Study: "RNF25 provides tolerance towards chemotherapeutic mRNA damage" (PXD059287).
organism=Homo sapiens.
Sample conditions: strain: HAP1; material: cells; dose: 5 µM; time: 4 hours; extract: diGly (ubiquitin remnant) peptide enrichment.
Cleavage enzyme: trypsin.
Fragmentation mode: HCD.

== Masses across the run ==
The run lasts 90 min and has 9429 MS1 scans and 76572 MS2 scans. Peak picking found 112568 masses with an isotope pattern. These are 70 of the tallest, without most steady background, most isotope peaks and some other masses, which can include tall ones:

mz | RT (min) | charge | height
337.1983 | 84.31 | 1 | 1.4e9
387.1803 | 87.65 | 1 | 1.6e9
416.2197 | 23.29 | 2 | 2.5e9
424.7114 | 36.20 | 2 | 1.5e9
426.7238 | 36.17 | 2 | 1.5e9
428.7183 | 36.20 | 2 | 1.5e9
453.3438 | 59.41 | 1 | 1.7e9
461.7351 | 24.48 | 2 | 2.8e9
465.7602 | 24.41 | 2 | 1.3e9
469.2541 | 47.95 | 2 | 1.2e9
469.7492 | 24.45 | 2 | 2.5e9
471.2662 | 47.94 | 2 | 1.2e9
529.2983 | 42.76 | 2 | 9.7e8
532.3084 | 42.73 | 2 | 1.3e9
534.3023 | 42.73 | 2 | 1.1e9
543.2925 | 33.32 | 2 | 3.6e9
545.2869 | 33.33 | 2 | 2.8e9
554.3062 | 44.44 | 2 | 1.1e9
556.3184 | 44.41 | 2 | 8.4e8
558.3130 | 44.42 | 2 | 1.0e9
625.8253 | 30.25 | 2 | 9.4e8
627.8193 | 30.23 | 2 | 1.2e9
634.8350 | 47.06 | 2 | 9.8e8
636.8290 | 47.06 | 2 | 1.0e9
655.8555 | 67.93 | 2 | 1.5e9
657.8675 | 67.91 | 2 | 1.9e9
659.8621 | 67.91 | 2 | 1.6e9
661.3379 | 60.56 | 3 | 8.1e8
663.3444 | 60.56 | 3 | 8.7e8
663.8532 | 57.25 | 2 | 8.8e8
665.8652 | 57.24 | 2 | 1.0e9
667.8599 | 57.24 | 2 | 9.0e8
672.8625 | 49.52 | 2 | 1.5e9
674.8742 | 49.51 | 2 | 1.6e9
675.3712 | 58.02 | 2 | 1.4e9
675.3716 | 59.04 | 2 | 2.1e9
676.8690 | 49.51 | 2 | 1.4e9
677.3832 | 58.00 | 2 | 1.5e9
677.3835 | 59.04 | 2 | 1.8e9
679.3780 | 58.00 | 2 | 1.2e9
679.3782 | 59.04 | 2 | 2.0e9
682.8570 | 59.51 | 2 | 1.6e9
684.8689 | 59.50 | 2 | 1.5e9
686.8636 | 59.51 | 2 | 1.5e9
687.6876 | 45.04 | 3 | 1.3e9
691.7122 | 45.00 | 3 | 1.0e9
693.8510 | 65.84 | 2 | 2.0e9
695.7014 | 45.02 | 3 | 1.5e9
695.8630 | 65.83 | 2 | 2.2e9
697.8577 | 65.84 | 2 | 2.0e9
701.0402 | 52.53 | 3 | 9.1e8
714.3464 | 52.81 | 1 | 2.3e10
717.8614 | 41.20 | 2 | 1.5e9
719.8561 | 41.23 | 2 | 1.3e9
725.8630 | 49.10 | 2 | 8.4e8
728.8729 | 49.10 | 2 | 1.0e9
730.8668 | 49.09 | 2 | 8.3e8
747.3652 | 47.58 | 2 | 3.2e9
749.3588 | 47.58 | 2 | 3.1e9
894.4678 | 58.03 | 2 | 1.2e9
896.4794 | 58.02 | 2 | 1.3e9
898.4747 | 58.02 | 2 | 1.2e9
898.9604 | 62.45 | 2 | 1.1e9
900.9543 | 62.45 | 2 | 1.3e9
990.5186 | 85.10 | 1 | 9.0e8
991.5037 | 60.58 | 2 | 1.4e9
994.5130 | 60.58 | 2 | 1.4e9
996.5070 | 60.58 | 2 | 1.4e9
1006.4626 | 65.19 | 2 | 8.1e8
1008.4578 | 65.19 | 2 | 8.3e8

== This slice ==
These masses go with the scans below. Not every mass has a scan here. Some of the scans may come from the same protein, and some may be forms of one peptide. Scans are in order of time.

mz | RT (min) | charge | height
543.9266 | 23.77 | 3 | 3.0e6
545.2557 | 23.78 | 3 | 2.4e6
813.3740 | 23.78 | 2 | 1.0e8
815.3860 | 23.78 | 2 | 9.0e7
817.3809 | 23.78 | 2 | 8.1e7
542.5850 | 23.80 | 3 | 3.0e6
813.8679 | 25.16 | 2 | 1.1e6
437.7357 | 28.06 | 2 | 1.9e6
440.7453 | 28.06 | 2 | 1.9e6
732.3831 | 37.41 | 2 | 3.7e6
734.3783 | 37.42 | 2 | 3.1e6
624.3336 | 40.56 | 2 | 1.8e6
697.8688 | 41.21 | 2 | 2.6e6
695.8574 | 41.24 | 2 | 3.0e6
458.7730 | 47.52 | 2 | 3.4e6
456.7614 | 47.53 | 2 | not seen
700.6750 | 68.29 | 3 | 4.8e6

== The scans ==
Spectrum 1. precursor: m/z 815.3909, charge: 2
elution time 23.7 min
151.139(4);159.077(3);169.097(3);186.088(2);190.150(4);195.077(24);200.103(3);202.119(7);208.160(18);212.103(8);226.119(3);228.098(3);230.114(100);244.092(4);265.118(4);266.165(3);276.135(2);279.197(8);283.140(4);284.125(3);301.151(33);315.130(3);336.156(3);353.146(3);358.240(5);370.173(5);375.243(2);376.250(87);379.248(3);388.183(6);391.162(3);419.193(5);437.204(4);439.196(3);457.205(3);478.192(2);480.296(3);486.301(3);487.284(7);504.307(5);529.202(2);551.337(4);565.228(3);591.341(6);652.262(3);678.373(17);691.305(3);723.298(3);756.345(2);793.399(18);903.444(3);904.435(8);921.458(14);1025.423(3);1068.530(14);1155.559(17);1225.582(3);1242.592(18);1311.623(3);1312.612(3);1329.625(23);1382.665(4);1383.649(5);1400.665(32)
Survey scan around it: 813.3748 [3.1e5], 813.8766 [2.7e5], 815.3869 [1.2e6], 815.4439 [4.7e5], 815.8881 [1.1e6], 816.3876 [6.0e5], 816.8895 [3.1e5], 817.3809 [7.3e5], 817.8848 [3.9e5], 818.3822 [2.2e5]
Fragment ions: 151.139 (y1) | 159.077 (int AS) | 169.097 (int PA) | 190.150 (y2-H2O) | 200.103 (int QA) | 202.119 (a2) | 208.160 (y2) | 212.103 (b2-H2O) | 226.119 (int QP) | 230.114 (b2) | 244.092 (int QD) | 276.135 (int FQ) | 279.197 (y3) | 283.140 (b3-H2O) | 284.125 (b3-NH3) | 301.151 (b3) | 358.240 (y4-H2O) | 370.173 (b4-H2O) | 376.250 (y4) | 388.183 (b4) | 391.162 (int FQD) | 457.205 (b5-H2O) | 478.192 (int SFQD) | 487.284 (y5-NH3) | 504.307 (y5) | 591.341 (y6) | 678.373 (y7) | 691.305 (b7-H2O) | 756.345 (y15-NH3++) | 793.399 (y8) | 903.444 (y9-H2O) | 904.435 (y9-NH3) | 921.458 (y9) | 1068.530 (y10) | 1155.559 (y11) | 1242.592 (y12) | 1311.623 (y13-H2O) | 1329.625 (y13) | 1400.665 (y14)
Proposed peptide: TQASSSFQDSSQPAGK[Label:2H(4)]
P(correct): 0.99
Source protein: 28S rRNA (cytosine(4447)-C(5))-methyltransferase (NOP2, P46087)

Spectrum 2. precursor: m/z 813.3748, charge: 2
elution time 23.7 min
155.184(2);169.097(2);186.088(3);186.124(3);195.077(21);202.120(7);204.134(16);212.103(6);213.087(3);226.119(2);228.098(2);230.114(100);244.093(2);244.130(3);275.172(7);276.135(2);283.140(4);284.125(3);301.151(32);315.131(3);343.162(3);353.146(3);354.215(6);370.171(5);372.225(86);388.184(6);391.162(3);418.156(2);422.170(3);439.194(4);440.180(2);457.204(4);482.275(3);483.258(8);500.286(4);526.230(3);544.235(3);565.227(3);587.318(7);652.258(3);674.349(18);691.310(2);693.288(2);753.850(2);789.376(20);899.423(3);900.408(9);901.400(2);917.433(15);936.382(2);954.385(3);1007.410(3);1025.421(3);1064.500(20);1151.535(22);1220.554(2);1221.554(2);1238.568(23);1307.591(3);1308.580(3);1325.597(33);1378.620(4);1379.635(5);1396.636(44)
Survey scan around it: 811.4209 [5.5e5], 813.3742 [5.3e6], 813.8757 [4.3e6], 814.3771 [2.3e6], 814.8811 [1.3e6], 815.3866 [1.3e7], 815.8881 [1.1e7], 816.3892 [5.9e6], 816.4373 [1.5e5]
Relative to scan 1, the neutral mass is about 4.03 Da lighter. Recurring here: that scan's b2, b3 and b4. Moved by the same mass: scan 1's y2 to 204.134, y3 to 275.172, y4 to 372.225, y5 to 500.286, y6 to 587.318.
Fragment ions: 169.097 (int PA) | 186.124 (y2-H2O) | 202.120 (a2) | 204.134 (y2) | 212.103 (b2-H2O) | 213.087 (b2-NH3) | 226.119 (int QP) | 230.114 (b2) | 244.093 (int QD) | 275.172 (y3) | 276.135 (int FQ) | 283.140 (b3-H2O) | 284.125 (b3-NH3) | 301.151 (b3) | 354.215 (y4-H2O) | 370.171 (b4-H2O) | 372.225 (y4) | 388.184 (b4) | 391.162 (int FQD) | 418.156 (int QDSS) | 457.204 (b5-H2O) | 483.258 (y5-NH3) | 500.286 (y5) | 544.235 (b6-H2O) | 587.318 (y6) | 674.349 (y7) | 691.310 (b7-H2O) | 753.850 (y15-H2O++) | 789.376 (y8) | 899.423 (y9-H2O) | 900.408 (y9-NH3) | 917.433 (y9) | 1064.500 (y10) | 1151.535 (y11) | 1220.554 (y12-H2O) | 1221.554 (y12-H2O 13C) | 1238.568 (y12) | 1307.591 (y13-H2O) | 1308.580 (y13-NH3) | 1325.597 (y13) | 1378.620 (y14-H2O) | 1379.635 (y14-H2O 13C) | 1396.636 (y14)
Proposed peptide: TQASSSFQDSSQPAGK
P(correct): 0.99
Source protein: 28S rRNA (cytosine(4447)-C(5))-methyltransferase (NOP2, P46087)

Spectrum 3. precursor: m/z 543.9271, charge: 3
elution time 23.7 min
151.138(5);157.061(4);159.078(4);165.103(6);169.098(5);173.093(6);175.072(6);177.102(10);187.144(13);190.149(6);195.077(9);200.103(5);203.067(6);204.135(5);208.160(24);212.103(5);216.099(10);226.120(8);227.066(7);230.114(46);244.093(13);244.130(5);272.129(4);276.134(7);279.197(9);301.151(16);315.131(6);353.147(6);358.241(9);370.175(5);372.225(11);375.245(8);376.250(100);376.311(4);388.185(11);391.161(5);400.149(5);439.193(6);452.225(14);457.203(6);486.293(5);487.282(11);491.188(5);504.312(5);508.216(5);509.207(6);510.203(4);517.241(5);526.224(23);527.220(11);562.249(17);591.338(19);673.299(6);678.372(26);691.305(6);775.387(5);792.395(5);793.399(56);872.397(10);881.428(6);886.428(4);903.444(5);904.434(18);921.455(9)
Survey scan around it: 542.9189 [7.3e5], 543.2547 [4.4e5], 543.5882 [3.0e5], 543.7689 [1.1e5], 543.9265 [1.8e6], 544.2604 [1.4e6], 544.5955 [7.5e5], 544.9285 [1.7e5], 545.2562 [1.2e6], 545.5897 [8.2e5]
The same neutral mass as scan 1, in a different charge state and at about the same time. Shared peaks include scan 1's y2, y3, y4, y5, y6, y7, y8 and y9.
Fragment ions: 151.138 (y1) | 157.061 (int SS-H2O) | 159.078 (int AS) | 169.098 (int PA) | 175.072 (int SS) | 190.149 (y2-H2O) | 200.103 (int QA) | 203.067 (int DS) | 208.160 (y2) | 212.103 (b2-H2O) | 216.099 (int SQ) | 226.120 (int QP) | 230.114 (b2) | 244.093 (int QD) | 276.134 (int FQ) | 279.197 (y3) | 301.151 (b3) | 358.241 (y4-H2O) | 370.175 (b4-H2O) | 376.250 (y4) | 388.185 (b4) | 391.161 (int FQD) | 452.225 (y9-H2O++) | 457.203 (b5-H2O) | 487.282 (y5-NH3) | 504.312 (y5) | 562.249 (b6) | 591.338 (y6) | 678.372 (y7) | 691.305 (b7-H2O) | 775.387 (y8-H2O) | 793.399 (y8) | 903.444 (y9-H2O) | 904.434 (y9-NH3) | 921.455 (y9)
Proposed peptide: TQASSSFQDSSQPAGK[Label:2H(4)]
P(correct): 0.99
Source protein: 28S rRNA (cytosine(4447)-C(5))-methyltransferase (NOP2, P46087)

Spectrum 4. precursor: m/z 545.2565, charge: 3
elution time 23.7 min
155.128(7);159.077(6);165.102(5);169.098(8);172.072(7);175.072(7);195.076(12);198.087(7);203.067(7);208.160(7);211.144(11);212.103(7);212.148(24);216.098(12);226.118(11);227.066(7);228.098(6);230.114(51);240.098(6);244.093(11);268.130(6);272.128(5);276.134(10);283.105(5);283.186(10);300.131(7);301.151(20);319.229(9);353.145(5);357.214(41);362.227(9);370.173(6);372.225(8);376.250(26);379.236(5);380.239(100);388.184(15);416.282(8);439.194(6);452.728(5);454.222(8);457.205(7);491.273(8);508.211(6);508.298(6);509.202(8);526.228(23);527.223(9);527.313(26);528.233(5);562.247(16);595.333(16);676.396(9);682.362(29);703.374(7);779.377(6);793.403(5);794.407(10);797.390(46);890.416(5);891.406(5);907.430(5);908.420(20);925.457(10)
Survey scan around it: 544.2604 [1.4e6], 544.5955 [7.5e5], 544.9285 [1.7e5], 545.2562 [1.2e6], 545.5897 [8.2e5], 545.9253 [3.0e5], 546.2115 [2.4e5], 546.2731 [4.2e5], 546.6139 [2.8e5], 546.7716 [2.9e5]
Against scan 2, this peptide measures about 8.01 Da heavier. Recurring here: that scan's b2, b3 and b4. Moved by the same mass: scan 2's y2 to 212.148, y3 to 283.186, y4 to 380.239, y5 to 508.298, y6 to 595.333.
Fragment ions: 155.128 (y1) | 159.077 (int AS) | 169.098 (int PA) | 175.072 (int SS) | 198.087 (int SQ-H2O) | 203.067 (int DS) | 212.103 (b2-H2O) | 212.148 (y2) | 216.098 (int SQ) | 226.118 (int QP) | 230.114 (b2) | 244.093 (int QD) | 276.134 (int FQ) | 283.186 (y3) | 301.151 (b3) | 362.227 (y4-H2O) | 370.173 (b4-H2O) | 380.239 (y4) | 388.184 (b4) | 454.222 (y9-H2O++) | 457.205 (b5-H2O) | 491.273 (y5-NH3) | 508.298 (y5) | 562.247 (b6) | 595.333 (y6) | 682.362 (y7) | 779.377 (y8-H2O) | 797.390 (y8) | 907.430 (y9-H2O) | 908.420 (y9-NH3)
Proposed peptide: TQASSSFQDSSQPAGK[Label:13C(6)15N(2)]
P(correct): 0.99
Source protein: 28S rRNA (cytosine(4447)-C(5))-methyltransferase (NOP2, P46087)

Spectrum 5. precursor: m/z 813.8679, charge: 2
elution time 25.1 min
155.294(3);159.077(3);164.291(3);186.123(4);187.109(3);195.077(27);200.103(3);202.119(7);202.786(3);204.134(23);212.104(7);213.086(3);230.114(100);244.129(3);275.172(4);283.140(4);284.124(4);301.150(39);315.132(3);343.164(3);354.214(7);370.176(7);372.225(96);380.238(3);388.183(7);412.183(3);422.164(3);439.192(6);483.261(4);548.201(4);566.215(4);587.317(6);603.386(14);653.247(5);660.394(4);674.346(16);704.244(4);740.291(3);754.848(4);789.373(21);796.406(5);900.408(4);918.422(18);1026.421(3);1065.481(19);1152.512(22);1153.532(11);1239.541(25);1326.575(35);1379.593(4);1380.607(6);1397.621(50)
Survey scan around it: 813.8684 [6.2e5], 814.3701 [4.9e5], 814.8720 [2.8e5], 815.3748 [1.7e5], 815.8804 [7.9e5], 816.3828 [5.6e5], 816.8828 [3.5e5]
Against scan 2, this peptide measures about 0.99 Da heavier. Recurring here: that scan's b3, b4, y2, y3, y4, y6, y7 and y8. Moved by the same mass: that scan's y9 to 918.422, y10 to 1065.481, y11 to 1152.512, y12 to 1239.541, y13 to 1326.575.
Fragment ions: 159.077 (int AS) | 186.123 (y2-H2O) | 187.109 (y2-NH3) | 200.103 (int QA) | 202.119 (a2) | 204.134 (y2) | 212.104 (b2-H2O) | 213.086 (b2-NH3) | 230.114 (b2) | 275.172 (y3) | 283.140 (b3-H2O) | 284.124 (b3-NH3) | 301.150 (b3) | 354.214 (y4-H2O) | 370.176 (b4-H2O) | 372.225 (y4) | 388.183 (b4) | 483.261 (y5-NH3) | 587.317 (y6) | 674.346 (y7) | 789.373 (y8) | 900.408 (y9-H2O) | 918.422 (y9) | 1065.481 (y10) | 1152.512 (y11) | 1239.541 (y12) | 1326.575 (y13) | 1379.593 (y14-H2O) | 1380.607 (y14-NH3) | 1397.621 (y14)
Proposed peptide: TQASSSFQ[Deamidated]DSSQPAGK
P(correct): 0.99
Source protein: 28S rRNA (cytosine(4447)-C(5))-methyltransferase (NOP2, P46087)

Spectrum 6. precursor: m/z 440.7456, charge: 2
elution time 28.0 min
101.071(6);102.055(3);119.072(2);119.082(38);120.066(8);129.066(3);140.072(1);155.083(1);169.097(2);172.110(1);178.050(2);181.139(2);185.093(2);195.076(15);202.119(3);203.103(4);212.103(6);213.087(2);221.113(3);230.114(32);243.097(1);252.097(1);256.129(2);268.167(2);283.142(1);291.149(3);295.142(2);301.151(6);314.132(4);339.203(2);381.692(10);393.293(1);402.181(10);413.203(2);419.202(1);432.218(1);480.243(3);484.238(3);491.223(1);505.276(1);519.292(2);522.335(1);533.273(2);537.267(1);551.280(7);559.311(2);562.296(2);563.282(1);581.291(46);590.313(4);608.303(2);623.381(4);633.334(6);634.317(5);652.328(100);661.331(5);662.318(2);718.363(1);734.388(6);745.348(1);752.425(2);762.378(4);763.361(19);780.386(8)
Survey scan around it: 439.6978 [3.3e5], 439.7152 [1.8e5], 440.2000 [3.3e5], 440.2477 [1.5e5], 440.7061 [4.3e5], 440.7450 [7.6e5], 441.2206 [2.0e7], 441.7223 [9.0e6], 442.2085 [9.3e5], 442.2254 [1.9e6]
Fragment ions: 101.071 (a2) | 102.055 (imm. E) | 129.066 (b2) | 181.139 (y1) | 230.114 (a3) | 393.293 (y3) | 522.335 (y4) | 623.381 (y5) | 752.425 (y6)
Proposed peptide: GAETELVR[Label:13C(6)]
P(correct): 0.70
Source protein: 28S rRNA (cytosine(4447)-C(5))-methyltransferase (NOP2, P46087), if the peptide is right

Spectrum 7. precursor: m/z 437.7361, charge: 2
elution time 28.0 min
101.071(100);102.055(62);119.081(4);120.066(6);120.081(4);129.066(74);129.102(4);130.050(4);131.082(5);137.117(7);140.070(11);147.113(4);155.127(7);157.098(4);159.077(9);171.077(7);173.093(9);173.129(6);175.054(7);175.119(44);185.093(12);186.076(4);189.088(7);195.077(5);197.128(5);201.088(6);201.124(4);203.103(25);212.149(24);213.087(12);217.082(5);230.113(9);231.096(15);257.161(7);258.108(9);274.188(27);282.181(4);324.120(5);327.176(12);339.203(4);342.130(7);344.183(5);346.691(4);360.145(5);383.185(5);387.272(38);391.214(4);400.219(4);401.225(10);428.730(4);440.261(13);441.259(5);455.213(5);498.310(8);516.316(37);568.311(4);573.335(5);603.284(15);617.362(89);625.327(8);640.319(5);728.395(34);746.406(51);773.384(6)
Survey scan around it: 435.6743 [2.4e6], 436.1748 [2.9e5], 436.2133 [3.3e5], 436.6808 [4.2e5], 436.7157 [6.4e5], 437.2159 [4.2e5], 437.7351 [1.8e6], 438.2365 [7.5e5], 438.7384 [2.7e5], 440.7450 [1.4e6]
Fragment ions: 101.071 (a2) | 102.055 (imm. E) | 129.066 (b2) | 173.093 (int AE-CO) | 175.119 (y1) | 201.088 (int AE) | 203.103 (int ET-CO) | 213.087 (int ET-H2O) | 230.113 (a3) | 231.096 (int ET) | 257.161 (y2-NH3) | 258.108 (b3) | 274.188 (y2) | 344.183 (int TEL) | 387.272 (y3) | 400.219 (y7-H2O++) | 428.730 (precursor-H2O++) | 516.316 (y4) | 617.362 (y5) | 728.395 (y6-H2O) | 746.406 (y6)
Proposed peptide: GAETELVR
P(correct): 0.99
Source protein: 28S rRNA (cytosine(4447)-C(5))-methyltransferase (NOP2, P46087)

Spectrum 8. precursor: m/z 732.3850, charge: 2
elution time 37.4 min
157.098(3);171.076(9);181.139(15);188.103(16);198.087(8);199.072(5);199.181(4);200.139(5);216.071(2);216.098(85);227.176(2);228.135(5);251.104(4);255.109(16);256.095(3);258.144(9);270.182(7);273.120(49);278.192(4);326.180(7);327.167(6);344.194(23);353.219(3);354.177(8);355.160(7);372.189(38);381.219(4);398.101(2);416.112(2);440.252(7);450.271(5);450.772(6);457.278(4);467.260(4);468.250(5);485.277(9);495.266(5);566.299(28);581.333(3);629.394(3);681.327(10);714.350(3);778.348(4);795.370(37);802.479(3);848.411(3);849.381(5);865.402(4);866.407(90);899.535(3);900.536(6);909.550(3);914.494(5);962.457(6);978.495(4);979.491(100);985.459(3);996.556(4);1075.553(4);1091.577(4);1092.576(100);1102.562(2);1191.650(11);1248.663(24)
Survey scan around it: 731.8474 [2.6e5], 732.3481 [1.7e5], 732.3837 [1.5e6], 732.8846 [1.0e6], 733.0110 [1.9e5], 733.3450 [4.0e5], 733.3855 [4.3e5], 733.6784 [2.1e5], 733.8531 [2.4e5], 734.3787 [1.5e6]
Fragment ions: 157.098 (int GV) | 181.139 (y1) | 188.103 (a2) | 198.087 (b2-H2O) | 199.072 (b2-NH3) | 199.181 (int IL-CO) | 216.098 (b2) | 227.176 (int IL) | 255.109 (b3-H2O) | 256.095 (b3-NH3) | 258.144 (int TGV) | 270.182 (int GVI) | 273.120 (b3) | 344.194 (a4) | 354.177 (b4-H2O) | 355.160 (b4-NH3) | 372.189 (b4) | 381.219 (y3) | 457.278 (a5) | 467.260 (b5-H2O) | 468.250 (b5-NH3) | 485.277 (b5) | 495.266 (y4) | 566.299 (y5) | 581.333 (b6-NH3) | 681.327 (y6) | 778.348 (y7-NH3) | 795.370 (y7) | 849.381 (y8-NH3) | 866.407 (y8) | 962.457 (y9-NH3) | 979.491 (y9) | 1075.553 (y10-NH3) | 1092.576 (y10) | 1191.650 (y11) | 1248.663 (y12)
Proposed peptide: NTGVILANDANAER[Label:13C(6)]
P(correct): 0.99
Source protein: 28S rRNA (cytosine(4447)-C(5))-methyltransferase (NOP2, P46087)

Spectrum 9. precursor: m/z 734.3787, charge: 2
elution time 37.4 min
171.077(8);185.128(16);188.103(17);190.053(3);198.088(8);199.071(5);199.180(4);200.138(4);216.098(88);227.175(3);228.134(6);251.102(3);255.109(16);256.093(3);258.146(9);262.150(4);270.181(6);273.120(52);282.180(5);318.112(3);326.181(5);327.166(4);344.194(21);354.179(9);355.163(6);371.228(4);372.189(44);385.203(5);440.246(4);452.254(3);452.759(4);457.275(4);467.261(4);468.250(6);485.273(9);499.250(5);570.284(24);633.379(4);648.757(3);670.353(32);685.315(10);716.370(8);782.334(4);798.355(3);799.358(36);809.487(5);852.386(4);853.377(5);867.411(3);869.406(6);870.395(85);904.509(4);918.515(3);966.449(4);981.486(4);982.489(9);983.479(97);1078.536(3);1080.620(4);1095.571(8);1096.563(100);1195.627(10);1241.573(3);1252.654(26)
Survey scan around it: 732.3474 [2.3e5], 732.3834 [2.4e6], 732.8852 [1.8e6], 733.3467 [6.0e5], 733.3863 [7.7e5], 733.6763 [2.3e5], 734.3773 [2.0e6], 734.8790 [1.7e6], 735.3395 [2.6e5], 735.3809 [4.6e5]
Relative to scan 8, the neutral mass is about 3.99 Da heavier. Recurring here: scan 8's b2, b3, b4 and b5. Shifted by that mass: scan 8's y1 to 185.128, y3 to 385.203, y4 to 499.250, y5 to 570.284, y6 to 685.315.
Fragment ions: 185.128 (y1) | 188.103 (a2) | 198.088 (b2-H2O) | 199.071 (b2-NH3) | 199.180 (int IL-CO) | 216.098 (b2) | 227.175 (int IL) | 255.109 (b3-H2O) | 256.093 (b3-NH3) | 258.146 (int TGV) | 270.181 (int GVI) | 273.120 (b3) | 344.194 (a4) | 354.179 (b4-H2O) | 355.163 (b4-NH3) | 371.228 (int TGVI) | 372.189 (b4) | 385.203 (y3) | 457.275 (a5) | 467.261 (b5-H2O) | 468.250 (b5-NH3) | 485.273 (b5) | 499.250 (y4) | 570.284 (y5) | 685.315 (y6) | 782.334 (y7-NH3) | 799.358 (y7) | 852.386 (y8-H2O) | 853.377 (y8-NH3) | 870.395 (y8) | 966.449 (y9-NH3) | 983.479 (y9) | 1096.563 (y10) | 1195.627 (y11) | 1252.654 (y12)
Proposed peptide: NTGVILANDANAER[Label:13C(6)15N(4)]
P(correct): 0.99
Source protein: 28S rRNA (cytosine(4447)-C(5))-methyltransferase (NOP2, P46087)

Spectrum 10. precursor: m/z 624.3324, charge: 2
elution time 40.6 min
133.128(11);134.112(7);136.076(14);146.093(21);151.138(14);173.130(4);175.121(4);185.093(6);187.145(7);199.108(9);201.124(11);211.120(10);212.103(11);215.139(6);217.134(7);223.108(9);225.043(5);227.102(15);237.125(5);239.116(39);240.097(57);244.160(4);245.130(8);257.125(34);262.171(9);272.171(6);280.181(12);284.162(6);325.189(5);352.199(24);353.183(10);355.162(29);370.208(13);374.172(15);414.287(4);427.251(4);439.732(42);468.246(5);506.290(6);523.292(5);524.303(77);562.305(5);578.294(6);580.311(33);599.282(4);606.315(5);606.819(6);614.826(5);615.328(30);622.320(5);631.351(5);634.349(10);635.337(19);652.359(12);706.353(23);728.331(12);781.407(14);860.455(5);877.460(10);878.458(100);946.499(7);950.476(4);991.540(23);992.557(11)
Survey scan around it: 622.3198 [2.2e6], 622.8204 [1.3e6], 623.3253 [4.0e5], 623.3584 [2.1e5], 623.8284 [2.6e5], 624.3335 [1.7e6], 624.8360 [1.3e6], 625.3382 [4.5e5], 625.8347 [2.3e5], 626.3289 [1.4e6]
Fragment ions: 133.128 (y1-H2O) | 134.112 (y1-NH3) | 151.138 (y1) | 199.108 (int PE-CO) | 217.134 (int PF-CO) | 227.102 (int PE) | 239.116 (b2-H2O) | 240.097 (b2-NH3) | 245.130 (int PF) | 257.125 (b2) | 262.171 (y2-H2O) | 280.181 (y2) | 352.199 (b3-H2O) | 353.183 (b3-NH3) | 355.162 (int PEQ) | 370.208 (b3) | 374.172 (int PFE) | 427.251 (y3) | 439.732 (y7++) | 468.246 (int QLPE) | 506.290 (y4-H2O) | 524.303 (y4) | 578.294 (b5-H2O) | 599.282 (int PEQPF) | 615.328 (precursor-H2O++) | 634.349 (y5-H2O) | 635.337 (y5-NH3) | 652.359 (y5) | 706.353 (b6-H2O) | 728.331 (int PEQPFE) | 781.407 (y6) | 860.455 (y7-H2O) | 878.458 (y7) | 950.476 (b8-H2O) | 991.540 (y8)
Proposed peptide: QQLPEQPFEK[Label:2H(4)]
P(correct): 0.99
Source protein: 28S rRNA (cytosine(4447)-C(5))-methyltransferase (NOP2, P46087)

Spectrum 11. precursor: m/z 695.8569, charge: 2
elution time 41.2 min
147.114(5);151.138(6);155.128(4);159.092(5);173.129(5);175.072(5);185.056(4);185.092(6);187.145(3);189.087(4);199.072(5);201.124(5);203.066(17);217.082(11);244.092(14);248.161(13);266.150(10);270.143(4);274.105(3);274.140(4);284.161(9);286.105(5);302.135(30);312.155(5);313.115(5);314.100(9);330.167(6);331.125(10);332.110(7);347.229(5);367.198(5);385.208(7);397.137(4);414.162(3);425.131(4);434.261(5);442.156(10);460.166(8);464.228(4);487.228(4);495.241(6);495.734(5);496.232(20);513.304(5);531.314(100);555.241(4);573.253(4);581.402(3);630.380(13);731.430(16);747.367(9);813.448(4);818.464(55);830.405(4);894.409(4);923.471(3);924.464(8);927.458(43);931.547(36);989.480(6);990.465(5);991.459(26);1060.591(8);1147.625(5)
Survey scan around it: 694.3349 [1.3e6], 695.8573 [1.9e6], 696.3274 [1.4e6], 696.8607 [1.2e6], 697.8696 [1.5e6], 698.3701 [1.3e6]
Fragment ions: 147.114 (y1) | 173.129 (int LS-CO) | 175.072 (int DS-CO) | 185.056 (int DS-H2O) | 185.092 (int PS) | 189.087 (int ST) | 199.072 (int SE-H2O) | 201.124 (int LS) | 203.066 (int DS) | 217.082 (int SE) | 244.092 (b3) | 248.161 (y2) | 266.150 (int VPS-H2O) | 274.105 (int ADS) | 284.161 (int VPS) | 312.155 (int SEL-H2O) | 313.115 (b4-H2O) | 314.100 (int DSE-H2O) | 330.167 (int SEL) | 331.125 (b4) | 332.110 (int DSE) | 347.229 (y3) | 385.208 (int STVP) | 434.261 (y4) | 442.156 (b5-H2O) | 460.166 (b5) | 513.304 (y5-H2O) | 531.314 (y5) | 555.241 (b6-H2O) | 573.253 (b6) | 630.380 (y6) | 731.430 (y7) | 818.464 (y8) | 931.547 (y9) | 1060.591 (y10) | 1147.625 (y11)
Proposed peptide: GADSELSTVPSVTK
P(correct): 0.99
Source protein: 28S rRNA (cytosine(4447)-C(5))-methyltransferase (NOP2, P46087)

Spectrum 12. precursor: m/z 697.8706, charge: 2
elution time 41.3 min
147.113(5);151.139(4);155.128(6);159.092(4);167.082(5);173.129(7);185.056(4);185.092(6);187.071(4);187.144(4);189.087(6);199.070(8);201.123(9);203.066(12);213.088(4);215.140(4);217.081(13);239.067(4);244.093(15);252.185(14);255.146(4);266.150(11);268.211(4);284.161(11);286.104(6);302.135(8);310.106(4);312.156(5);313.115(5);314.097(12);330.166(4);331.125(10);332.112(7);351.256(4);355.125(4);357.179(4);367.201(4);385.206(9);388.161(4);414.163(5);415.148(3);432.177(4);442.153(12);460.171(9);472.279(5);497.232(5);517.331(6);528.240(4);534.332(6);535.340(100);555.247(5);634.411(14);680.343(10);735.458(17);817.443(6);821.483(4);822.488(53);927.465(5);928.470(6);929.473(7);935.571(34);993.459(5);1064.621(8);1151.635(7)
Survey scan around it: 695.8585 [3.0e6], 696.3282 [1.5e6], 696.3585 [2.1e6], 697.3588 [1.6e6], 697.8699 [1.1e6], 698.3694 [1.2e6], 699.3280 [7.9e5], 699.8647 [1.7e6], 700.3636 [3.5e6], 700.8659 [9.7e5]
Compared with scan 11, this peptide measures about 4.03 Da heavier. Recurring here: that scan's b3, b4 and b5. Moved by the same mass: that scan's y1 to 151.139, y2 to 252.185, y3 to 351.256, y5 to 535.340, y6 to 634.411.
Fragment ions: 151.139 (y1) | 167.082 (int PS-H2O) | 173.129 (int LS-CO) | 185.056 (int DS-H2O) | 185.092 (int PS) | 187.071 (int AD) | 189.087 (int ST) | 199.070 (int SE-H2O) | 201.123 (int LS) | 203.066 (int DS) | 217.081 (int SE) | 244.093 (b3) | 252.185 (y2) | 266.150 (int VPS-H2O) | 284.161 (int VPS) | 312.156 (int SEL-H2O) | 313.115 (b4-H2O) | 314.097 (int DSE-H2O) | 330.166 (int SEL) | 331.125 (b4) | 332.112 (int DSE) | 351.256 (y3) | 385.206 (int STVP) | 432.177 (a5) | 442.153 (b5-H2O) | 460.171 (b5) | 517.331 (y5-H2O) | 535.340 (y5) | 555.247 (b6-H2O) | 634.411 (y6) | 735.458 (y7) | 822.488 (y8) | 935.571 (y9) | 1064.621 (y10) | 1151.635 (y11)
Proposed peptide: GADSELSTVPSVTK[Label:2H(4)]
P(correct): 0.99
Source protein: 28S rRNA (cytosine(4447)-C(5))-methyltransferase (NOP2, P46087)

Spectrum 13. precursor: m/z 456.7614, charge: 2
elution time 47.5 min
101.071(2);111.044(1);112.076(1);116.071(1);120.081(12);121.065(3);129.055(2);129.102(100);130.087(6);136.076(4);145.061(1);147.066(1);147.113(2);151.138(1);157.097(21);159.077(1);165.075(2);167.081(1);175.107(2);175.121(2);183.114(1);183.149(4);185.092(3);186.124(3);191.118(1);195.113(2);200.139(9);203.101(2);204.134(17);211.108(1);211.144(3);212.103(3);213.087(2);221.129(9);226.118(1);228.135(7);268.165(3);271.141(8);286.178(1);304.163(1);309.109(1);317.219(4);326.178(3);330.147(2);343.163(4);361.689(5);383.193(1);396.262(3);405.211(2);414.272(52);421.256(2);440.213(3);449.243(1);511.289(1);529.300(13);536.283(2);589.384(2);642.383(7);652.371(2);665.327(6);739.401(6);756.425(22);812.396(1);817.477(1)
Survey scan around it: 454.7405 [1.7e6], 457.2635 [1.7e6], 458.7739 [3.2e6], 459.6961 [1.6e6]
Fragment ions: 129.102 (a2) | 130.087 (y1-NH3) | 147.113 (y1) | 157.097 (b2) | 183.149 (int PL-CO) | 185.092 (int DP-CO) | 186.124 (y2-H2O) | 200.139 (int NL-CO) | 204.134 (y2) | 211.144 (int PL) | 213.087 (int DP) | 228.135 (int NL) | 268.165 (int PLG) | 271.141 (b3) | 317.219 (y3) | 343.163 (int NLD) | 383.193 (int DPLG) | 396.262 (y4-H2O) | 414.272 (y4) | 440.213 (int NLDP) | 511.289 (y5-H2O) | 529.300 (y5) | 642.383 (y6) | 739.401 (y7-NH3) | 756.425 (y7)
Proposed peptide: GVNLDPLGK
P(correct): 0.99
Source protein: 28S rRNA (cytosine(4447)-C(5))-methyltransferase (NOP2, P46087)
Probably mixed in: TFEDFVR [z=2] - 175.121 (y1) | 421.256 (y3) | 536.283 (y4) | 665.327 (y5) | 812.396 (y6)

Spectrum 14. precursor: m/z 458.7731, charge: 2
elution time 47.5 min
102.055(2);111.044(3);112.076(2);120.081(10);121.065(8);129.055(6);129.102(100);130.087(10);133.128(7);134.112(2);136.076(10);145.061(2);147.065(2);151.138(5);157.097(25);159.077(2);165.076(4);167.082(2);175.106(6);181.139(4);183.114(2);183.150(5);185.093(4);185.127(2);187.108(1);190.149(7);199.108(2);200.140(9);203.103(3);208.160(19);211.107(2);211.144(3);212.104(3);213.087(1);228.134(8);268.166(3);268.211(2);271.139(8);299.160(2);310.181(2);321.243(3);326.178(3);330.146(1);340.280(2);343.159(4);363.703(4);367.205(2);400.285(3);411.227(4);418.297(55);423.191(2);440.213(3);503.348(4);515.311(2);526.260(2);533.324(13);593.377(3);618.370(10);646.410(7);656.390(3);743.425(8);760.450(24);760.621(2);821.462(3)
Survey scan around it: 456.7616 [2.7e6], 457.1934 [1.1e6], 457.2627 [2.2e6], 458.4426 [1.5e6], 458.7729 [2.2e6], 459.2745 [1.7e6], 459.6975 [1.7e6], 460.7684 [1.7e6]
Compared with scan 13, the neutral mass is about 4.02 Da heavier. Shared peaks include that scan's b2 and b3. Moved by the same mass: that scan's y1 to 151.138, y2 to 208.160, y3 to 321.243, y4 to 418.297, y5 to 533.324.
Fragment ions: 129.102 (a2) | 133.128 (y1-H2O) | 134.112 (y1-NH3) | 151.138 (y1) | 157.097 (b2) | 183.150 (int PL-CO) | 185.093 (int DP-CO) | 190.149 (y2-H2O) | 200.140 (int NL-CO) | 208.160 (y2) | 211.144 (int PL) | 213.087 (int DP) | 228.134 (int NL) | 268.166 (int PLG) | 271.139 (b3) | 321.243 (y3) | 343.159 (int NLD) | 400.285 (y4-H2O) | 418.297 (y4) | 440.213 (int NLDP) | 515.311 (y5-H2O) | 533.324 (y5) | 646.410 (y6) | 743.425 (y7-NH3) | 760.450 (y7)
Proposed peptide: GVNLDPLGK[Label:2H(4)]
P(correct): 0.99
Source protein: 28S rRNA (cytosine(4447)-C(5))-methyltransferase (NOP2, P46087)

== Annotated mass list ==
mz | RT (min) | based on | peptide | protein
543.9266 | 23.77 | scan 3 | TQASSSFQDSSQPAGK[Label:2H(4)] | NOP2
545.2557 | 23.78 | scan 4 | TQASSSFQDSSQPAGK[Label:13C(6)15N(2)] | NOP2
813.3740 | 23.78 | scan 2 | TQASSSFQDSSQPAGK | NOP2
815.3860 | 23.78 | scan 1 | TQASSSFQDSSQPAGK[Label:2H(4)] | NOP2
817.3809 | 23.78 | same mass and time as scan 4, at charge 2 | TQASSSFQDSSQPAGK[Label:13C(6)15N(2)] | NOP2
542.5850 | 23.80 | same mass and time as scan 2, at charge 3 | TQASSSFQDSSQPAGK | NOP2
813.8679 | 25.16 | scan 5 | TQASSSFQ[Deamidated]DSSQPAGK | NOP2
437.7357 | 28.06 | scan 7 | GAETELVR | NOP2
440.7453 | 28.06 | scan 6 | GAETELVR[Label:13C(6)] (uncertain) | NOP2, if the peptide is right
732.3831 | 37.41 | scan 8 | NTGVILANDANAER[Label:13C(6)] | NOP2
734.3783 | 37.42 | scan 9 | NTGVILANDANAER[Label:13C(6)15N(4)] | NOP2
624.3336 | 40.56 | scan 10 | QQLPEQPFEK[Label:2H(4)] | NOP2
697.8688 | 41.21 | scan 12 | GADSELSTVPSVTK[Label:2H(4)] | NOP2
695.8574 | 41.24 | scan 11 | GADSELSTVPSVTK | NOP2
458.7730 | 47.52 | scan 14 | GVNLDPLGK[Label:2H(4)] | NOP2
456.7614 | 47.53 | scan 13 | GVNLDPLGK | NOP2
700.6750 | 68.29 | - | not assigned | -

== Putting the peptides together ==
- Scans 1, 2, 3, 4, 5, 7, 8, 9, 10, 11, 12, 13 and 14: 6 peptides of 28S rRNA (cytosine(4447)-C(5))-methyltransferase (NOP2, P46087). These scans cover residues 23-30, 332-340, 408-421, 656-685 and 758-767 of its 812 residues. Scan 6 may belong here too.